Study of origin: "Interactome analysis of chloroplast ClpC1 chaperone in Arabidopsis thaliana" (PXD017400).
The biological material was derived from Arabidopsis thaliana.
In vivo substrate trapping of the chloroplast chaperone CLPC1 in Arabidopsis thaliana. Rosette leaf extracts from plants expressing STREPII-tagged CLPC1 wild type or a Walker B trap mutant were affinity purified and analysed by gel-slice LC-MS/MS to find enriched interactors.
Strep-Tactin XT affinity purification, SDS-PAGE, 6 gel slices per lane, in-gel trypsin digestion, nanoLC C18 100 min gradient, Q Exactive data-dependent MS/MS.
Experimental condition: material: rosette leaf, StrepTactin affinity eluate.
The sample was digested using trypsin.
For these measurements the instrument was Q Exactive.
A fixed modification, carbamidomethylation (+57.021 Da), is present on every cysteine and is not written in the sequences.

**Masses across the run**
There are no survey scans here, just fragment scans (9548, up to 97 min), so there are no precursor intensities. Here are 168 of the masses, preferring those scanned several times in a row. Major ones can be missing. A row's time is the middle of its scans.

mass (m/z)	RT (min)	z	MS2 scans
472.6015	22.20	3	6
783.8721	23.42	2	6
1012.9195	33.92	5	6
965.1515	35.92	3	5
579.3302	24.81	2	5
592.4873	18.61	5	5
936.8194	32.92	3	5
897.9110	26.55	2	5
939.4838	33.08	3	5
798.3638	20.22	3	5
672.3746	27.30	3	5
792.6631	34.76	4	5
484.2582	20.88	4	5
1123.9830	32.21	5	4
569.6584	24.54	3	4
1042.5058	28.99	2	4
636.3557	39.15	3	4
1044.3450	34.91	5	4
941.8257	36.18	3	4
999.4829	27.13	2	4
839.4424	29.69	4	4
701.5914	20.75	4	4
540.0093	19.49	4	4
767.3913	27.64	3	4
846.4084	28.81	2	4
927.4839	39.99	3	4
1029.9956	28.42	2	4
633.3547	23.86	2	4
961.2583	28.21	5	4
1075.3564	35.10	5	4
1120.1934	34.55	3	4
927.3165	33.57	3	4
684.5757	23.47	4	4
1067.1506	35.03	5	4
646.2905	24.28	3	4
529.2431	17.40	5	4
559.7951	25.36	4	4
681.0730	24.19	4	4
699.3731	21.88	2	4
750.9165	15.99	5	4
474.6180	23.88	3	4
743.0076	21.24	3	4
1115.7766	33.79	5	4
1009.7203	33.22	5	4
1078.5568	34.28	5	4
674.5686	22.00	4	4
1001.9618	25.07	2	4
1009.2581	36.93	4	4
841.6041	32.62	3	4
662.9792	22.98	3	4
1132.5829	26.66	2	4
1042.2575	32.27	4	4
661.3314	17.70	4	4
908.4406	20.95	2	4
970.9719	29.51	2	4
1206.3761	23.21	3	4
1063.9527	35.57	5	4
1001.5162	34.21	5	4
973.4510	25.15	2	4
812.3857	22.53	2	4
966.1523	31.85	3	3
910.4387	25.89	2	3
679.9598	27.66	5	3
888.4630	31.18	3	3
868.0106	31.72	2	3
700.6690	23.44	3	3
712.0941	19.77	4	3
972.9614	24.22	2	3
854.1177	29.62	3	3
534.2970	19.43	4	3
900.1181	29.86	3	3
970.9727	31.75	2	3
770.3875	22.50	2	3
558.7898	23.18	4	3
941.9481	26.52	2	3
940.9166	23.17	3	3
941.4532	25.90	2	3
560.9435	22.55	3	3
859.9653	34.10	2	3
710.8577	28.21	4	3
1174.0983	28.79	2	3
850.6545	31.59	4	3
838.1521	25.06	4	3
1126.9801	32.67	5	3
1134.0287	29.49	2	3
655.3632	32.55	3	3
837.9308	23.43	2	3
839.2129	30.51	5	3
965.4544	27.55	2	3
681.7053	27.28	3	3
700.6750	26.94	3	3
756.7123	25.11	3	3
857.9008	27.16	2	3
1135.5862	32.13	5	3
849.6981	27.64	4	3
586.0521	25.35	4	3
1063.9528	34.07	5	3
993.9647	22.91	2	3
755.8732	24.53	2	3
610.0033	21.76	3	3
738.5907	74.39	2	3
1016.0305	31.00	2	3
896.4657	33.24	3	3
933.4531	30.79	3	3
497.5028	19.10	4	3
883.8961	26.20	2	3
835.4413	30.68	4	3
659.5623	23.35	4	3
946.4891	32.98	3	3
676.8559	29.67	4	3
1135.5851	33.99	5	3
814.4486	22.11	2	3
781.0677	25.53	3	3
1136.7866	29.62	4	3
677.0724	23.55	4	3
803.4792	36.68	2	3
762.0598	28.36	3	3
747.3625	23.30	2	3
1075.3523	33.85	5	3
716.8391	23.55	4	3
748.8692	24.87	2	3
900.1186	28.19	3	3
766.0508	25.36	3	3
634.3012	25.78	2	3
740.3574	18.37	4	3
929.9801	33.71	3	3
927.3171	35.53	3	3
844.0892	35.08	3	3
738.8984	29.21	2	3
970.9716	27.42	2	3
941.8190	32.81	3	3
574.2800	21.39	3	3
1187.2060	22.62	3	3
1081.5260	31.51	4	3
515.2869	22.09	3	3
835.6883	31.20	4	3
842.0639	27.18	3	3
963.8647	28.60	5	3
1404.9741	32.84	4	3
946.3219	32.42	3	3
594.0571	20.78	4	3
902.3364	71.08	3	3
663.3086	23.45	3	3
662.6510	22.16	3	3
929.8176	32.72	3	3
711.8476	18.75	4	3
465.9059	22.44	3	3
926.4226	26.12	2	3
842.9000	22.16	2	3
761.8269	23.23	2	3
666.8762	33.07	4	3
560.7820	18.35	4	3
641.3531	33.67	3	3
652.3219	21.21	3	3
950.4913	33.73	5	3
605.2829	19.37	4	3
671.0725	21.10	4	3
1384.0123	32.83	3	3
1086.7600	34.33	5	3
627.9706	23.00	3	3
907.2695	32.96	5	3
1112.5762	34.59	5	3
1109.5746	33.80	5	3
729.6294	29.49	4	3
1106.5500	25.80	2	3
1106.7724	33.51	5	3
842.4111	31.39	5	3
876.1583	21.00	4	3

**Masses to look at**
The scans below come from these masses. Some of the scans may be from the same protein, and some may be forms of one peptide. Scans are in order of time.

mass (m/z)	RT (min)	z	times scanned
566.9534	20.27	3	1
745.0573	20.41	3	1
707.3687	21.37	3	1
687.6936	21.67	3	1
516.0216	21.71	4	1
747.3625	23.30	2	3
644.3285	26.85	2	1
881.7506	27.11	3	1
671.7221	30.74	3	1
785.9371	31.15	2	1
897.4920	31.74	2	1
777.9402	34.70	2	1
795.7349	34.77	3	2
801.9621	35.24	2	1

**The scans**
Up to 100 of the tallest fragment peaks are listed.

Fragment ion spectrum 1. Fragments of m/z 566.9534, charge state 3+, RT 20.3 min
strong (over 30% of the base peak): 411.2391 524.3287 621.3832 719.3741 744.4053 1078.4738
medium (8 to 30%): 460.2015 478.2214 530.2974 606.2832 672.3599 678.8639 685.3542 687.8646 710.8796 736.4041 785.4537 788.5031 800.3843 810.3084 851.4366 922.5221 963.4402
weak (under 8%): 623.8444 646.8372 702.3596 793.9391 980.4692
Ions assigned: 411.2391: y3; 478.2214: b4; 524.3287: y4; 606.2832: b5; 621.3832: y5; 646.8372: y11 2+; 702.3596: b6-NH3; 710.8796: y12 2+; 719.3741: b6; 736.4041: y6; 851.4366: y7; 963.4402: b8; 980.4692: y8; 1078.4738: b9
Proposed peptides:
#1 DYKAQLEDDPIVHR (confidence 99%)
From: 26S proteasome non-ATPase regulatory subunit 11 homolog (RPN6, Q9LP45)

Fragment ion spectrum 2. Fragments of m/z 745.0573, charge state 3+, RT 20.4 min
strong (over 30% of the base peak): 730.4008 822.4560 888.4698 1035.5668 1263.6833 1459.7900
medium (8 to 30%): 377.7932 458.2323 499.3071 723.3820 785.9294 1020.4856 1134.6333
Ions assigned: 458.2323: b5; 499.3071: y4; 723.3820: y6; 730.4008: y13 2+; 785.9294: y14-NH3 2+; 822.4560: y7; 888.4698: y16 2+; 1035.5668: y9; 1134.6333: y10; 1263.6833: y11; 1459.7900: y13
Proposed peptides:
#1 TGGEITSQPVEVNVVSHPVQR (confidence 90%)
From: Actin-related protein 3 (ARP3, Q9SAF1)

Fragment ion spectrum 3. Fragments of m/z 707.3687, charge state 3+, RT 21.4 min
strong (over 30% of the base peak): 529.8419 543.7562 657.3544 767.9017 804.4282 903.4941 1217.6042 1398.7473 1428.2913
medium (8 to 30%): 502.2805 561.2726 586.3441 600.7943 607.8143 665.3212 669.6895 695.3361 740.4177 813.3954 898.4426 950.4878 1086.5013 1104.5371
Ions assigned: 543.7562: b12-H2O 2+; 600.7943: b13-NH3 2+; 657.3544: y7; 804.4282: y8; 898.4426: b10-H2O; 903.4941: y9; 1086.5013: b12-H2O; 1104.5371: b12; 1217.6042: b13; 1398.7473: y14
Proposed peptides:
#1 TSSGSSSKPPSTIVFGN[Deamidated]AAVPK (confidence 55%)
From: Eukaryotic aspartyl protease family protein (F15G16.210, Q9M356), if the peptide is right

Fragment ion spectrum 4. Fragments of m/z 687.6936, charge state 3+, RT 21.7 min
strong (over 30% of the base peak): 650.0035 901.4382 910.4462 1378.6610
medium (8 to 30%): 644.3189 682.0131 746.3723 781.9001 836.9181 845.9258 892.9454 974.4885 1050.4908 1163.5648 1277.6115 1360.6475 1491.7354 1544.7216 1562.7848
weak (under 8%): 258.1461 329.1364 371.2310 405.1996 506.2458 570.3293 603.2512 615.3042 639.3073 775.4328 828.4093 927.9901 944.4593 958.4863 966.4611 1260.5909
Ions assigned: 258.1461: y2-H2O; 371.2310: b3; 405.1996: y3; 506.2458: y4; 570.3293: b5; 639.3073: y10 2+; 682.0131: parent-NH3 3+; 746.3723: y12 2+; 775.4328: y6; 781.9001: y13 2+; 836.9181: y14-H2O 2+; 845.9258: y14 2+; 901.4382: y15-H2O 2+; 910.4462: y15 2+; 974.4885: y16 2+; 1050.4908: y8; 1163.5648: y9; 1260.5909: y10-NH3; 1277.6115: y10; 1360.6475: y11-H2O; 1378.6610: y11; 1491.7354: y12; 1562.7848: y13
Proposed peptides:
#1 IKEQAITNLCDRLTEEK (confidence 99%)
From: 26S proteasome non-ATPase regulatory subunit 11 homolog (RPN6, Q9LP45)

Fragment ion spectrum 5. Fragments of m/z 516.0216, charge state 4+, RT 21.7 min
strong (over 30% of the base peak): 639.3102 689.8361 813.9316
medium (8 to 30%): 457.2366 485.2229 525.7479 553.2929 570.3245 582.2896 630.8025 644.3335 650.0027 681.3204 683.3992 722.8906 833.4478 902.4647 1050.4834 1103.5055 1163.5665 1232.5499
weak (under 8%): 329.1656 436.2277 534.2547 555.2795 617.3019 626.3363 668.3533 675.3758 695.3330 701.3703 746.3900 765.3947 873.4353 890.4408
The same neutral mass as scan 4, in a different charge state and at about the same time. Shared peaks include scan 4's b5, y8, y9, y10 2+ and y12 2+.
Ions assigned: 457.2366: KEQA internal; 525.7479: y8 2+; 553.2929: b5-NH3; 570.3245: b5; 582.2896: y9 2+; 630.8025: y10-NH3 2+; 639.3102: y10 2+; 650.0027: y16 3+; 681.3204: y11-NH3 2+; 683.3992: b6; 689.8361: y11 2+; 746.3900: y12 2+; 873.4353: y7-NH3; 890.4408: y7; 1050.4834: y8; 1163.5665: y9
Proposed peptides:
#1 IKEQAITNLCDRLTEEK (confidence 90%)
From: 26S proteasome non-ATPase regulatory subunit 11 homolog (RPN6, Q9LP45)

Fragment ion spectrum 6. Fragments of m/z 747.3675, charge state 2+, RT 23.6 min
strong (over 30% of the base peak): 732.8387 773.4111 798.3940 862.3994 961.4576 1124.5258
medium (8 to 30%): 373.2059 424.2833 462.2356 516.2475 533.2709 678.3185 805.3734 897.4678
Ions assigned: 462.2356: GLQY internal; 516.2475: b5-NH3; 533.2709: b5; 798.3940: y8-CH4SO; 805.3734: y7; 862.3994: y8; 897.4678: y9-CH4SO; 961.4576: y9; 1124.5258: y10
Proposed peptides:
#1 AGLQYVGPDLDAM[Oxidation]K (confidence 90%)
From: 26S proteasome non-ATPase regulatory subunit 11 homolog (RPN6, Q9LP45)

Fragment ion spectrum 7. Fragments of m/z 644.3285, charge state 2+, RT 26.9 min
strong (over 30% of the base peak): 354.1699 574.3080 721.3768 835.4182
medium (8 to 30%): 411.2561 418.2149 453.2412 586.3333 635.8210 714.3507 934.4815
Ions assigned: 354.1699: b3; 418.2149: y6 2+; 453.2412: b4; 574.3080: y4; 635.8210: parent-NH3 2+; 714.3507: b6; 721.3768: y5; 835.4182: y6; 934.4815: y7
Proposed peptides:
#1 [Gln->pyro-Glu]-QIEVNFYVHR (confidence 90%)
From: Oil body-associated protein 2A (OBAP2A, Q941A4)

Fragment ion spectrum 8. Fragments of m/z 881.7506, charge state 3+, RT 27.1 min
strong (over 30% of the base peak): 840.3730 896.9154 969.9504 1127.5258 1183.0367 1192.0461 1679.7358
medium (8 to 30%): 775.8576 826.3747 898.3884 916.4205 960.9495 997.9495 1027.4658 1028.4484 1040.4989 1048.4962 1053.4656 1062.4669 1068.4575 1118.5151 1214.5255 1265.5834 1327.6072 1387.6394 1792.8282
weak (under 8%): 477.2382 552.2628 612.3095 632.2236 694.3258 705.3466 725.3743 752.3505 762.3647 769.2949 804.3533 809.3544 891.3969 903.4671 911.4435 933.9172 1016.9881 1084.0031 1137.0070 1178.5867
Ions assigned: 477.2382: b4; 552.2628: y4; 705.3466: b6; 804.3533: y6; 911.4435: b15-H2O 2+; 960.9495: y15-H2O 2+; 969.9504: y15 2+; 1027.4658: y16 2+; 1028.4484: y8; 1084.0031: y17 2+; 1118.5151: y18-H2O 2+; 1127.5258: y18 2+; 1183.0367: y19-H2O 2+; 1192.0461: y19 2+; 1214.5255: y9; 1265.5834: y20 2+; 1327.6072: y10
Proposed peptides:
#1 LFESLDPEEQKLWHSHDYEIQ (confidence 99%)
From: Oil body-associated protein 2A (OBAP2A, Q941A4)

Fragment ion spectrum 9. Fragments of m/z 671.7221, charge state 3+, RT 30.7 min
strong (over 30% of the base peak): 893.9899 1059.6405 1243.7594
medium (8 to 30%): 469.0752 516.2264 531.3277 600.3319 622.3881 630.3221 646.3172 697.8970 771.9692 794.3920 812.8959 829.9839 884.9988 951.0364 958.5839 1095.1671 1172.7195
Ions assigned: 622.3881: y12 2+; 771.9692: y15 2+; 884.9988: y17-H2O 2+; 893.9899: y17 2+; 958.5839: y9; 1059.6405: y10; 1172.7195: y11; 1243.7594: y12
Proposed peptides:
#1 ILEDEGIAITADKIATLVK (confidence 90%)
From: Pyruvate dehydrogenase E1 component subunit alpha (AT9943_LOCUS7, A0A7G2DRX4) (or a close relative)

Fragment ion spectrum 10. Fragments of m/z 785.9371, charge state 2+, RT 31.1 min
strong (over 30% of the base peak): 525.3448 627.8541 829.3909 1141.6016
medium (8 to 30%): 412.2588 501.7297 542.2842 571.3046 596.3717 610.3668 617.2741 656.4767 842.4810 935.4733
Ions assigned: 412.2588: b5; 525.3448: b6; 596.3717: b7; 842.4810: b9; 1141.6016: b12
Proposed peptides:
#1 IGLAGLAVM[Oxidation]GQNLALN (confidence 75%)
From: 6-phosphogluconate dehydrogenase, decarboxylating 1, chloroplastic (PGD1, Q9SH69) (or a close relative), if the peptide is right

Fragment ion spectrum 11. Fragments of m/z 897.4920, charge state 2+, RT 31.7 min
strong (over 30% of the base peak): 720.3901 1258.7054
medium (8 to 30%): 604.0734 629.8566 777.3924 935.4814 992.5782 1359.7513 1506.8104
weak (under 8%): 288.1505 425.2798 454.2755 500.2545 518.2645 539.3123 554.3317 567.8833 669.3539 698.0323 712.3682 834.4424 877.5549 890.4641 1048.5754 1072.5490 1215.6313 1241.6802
Ions assigned: 288.1505: b3; 518.2645: b5-H2O; 629.8566: y11 2+; 720.3901: y6; 834.4424: y7; 935.4814: y8; 1048.5754: y9; 1241.6802: y11-NH3; 1258.7054: y11; 1359.7513: y12; 1506.8104: y13
Proposed peptides:
#1 TSVFTPLLTNPKLDTF (confidence 90%)
From: Eukaryotic aspartyl protease family protein (F15G16.210, Q9M356)

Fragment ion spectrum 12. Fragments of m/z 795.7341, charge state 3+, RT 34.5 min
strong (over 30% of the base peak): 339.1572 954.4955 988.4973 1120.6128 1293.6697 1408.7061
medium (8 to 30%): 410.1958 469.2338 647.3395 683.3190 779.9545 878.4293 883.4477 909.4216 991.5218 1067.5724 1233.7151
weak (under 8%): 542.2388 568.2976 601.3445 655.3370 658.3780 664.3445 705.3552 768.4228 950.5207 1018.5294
Ions assigned: 410.1958: b4; 469.2338: y8-NH3 2+; 568.2976: PLEEV internal; 647.3395: y11 2+; 655.3370: y5; 768.4228: y6; 878.4293: b8; 883.4477: y7; 954.4955: y8; 988.4973: y17 2+; 1067.5724: y9; 1293.6697: y11; 1408.7061: y12
Proposed peptides:
#1 [Gln->pyro-Glu]-QLNAPLEEVDPEIADIIEHEK (confidence 90%)
From: Serine hydroxymethyltransferase 1, mitochondrial (SHM1, Q9SZJ5)

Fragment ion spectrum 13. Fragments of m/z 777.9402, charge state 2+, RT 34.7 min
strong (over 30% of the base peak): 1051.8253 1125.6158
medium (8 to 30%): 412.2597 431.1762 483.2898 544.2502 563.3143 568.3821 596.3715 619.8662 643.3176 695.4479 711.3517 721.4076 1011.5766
Ions assigned: 412.2597: b5; 431.1762: MGQN internal; 568.3821: a7; 596.3715: b7; 695.4479: b8; 1011.5766: b11; 1125.6158: b12
Proposed peptides:
#1 IGLAGLAVMGQNLALN (confidence 65%)
From: 6-phosphogluconate dehydrogenase, decarboxylating 1, chloroplastic (PGD1, Q9SH69) (or a close relative), if the peptide is right

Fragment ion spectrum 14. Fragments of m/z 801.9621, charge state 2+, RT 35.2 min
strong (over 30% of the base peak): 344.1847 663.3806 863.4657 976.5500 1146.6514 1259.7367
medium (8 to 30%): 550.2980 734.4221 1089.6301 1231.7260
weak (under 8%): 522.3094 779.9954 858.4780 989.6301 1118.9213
Ions assigned: 344.1847: y3; 550.2980: b5; 663.3806: b6; 734.4221: b7; 863.4657: b8; 976.5500: b9; 1089.6301: b10; 1146.6514: b11; 1259.7367: b12
Proposed peptides:
#1 VEIAHIAELIGLPLD (confidence 99%)
From: 26S proteasome non-ATPase regulatory subunit 11 homolog (RPN6, Q9LP45)

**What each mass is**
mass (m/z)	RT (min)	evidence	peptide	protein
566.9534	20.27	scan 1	DYKAQLEDDPIVHR	RPN6
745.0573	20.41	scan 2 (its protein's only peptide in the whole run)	TGGEITSQPVEVNVVSHPVQR	ARP3 (rests on one peptide)
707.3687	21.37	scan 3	TSSGSSSKPPSTIVFGN[Deamidated]AAVPK (uncertain)	F15G16.210, if the peptide is right
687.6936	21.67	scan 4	IKEQAITNLCDRLTEEK	RPN6
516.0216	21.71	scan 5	IKEQAITNLCDRLTEEK	RPN6
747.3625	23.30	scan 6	AGLQYVGPDLDAM[Oxidation]K	RPN6
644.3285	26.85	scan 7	[Gln->pyro-Glu]-QIEVNFYVHR	OBAP2A
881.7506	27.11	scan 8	LFESLDPEEQKLWHSHDYEIQ	OBAP2A
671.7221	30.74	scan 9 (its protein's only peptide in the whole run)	ILEDEGIAITADKIATLVK	Pyruvate dehydrogenase E1 component subunit alpha (A0A7G2DRX4) (or a close relative) (rests on one peptide)
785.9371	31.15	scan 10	IGLAGLAVM[Oxidation]GQNLALN (uncertain)	PGD1 (or a close relative), if the peptide is right
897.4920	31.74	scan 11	TSVFTPLLTNPKLDTF	F15G16.210
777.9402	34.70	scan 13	IGLAGLAVMGQNLALN (uncertain)	PGD1 (or a close relative), if the peptide is right
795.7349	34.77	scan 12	[Gln->pyro-Glu]-QLNAPLEEVDPEIADIIEHEK	SHM1
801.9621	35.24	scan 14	VEIAHIAELIGLPLD	RPN6

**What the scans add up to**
- Scans 1, 4, 5, 6 and 14: 4 peptides of 26S proteasome non-ATPase regulatory subunit 11 homolog (RPN6, Q9LP45). These scans cover residues 42-58, 271-284, 304-317 and 341-355 of its 419 residues.
- Scans 7 and 8: 2 peptides of Oil body-associated protein 2A (OBAP2A, Q941A4). These scans cover residues 66-75 and 106-126 of its 247 residues.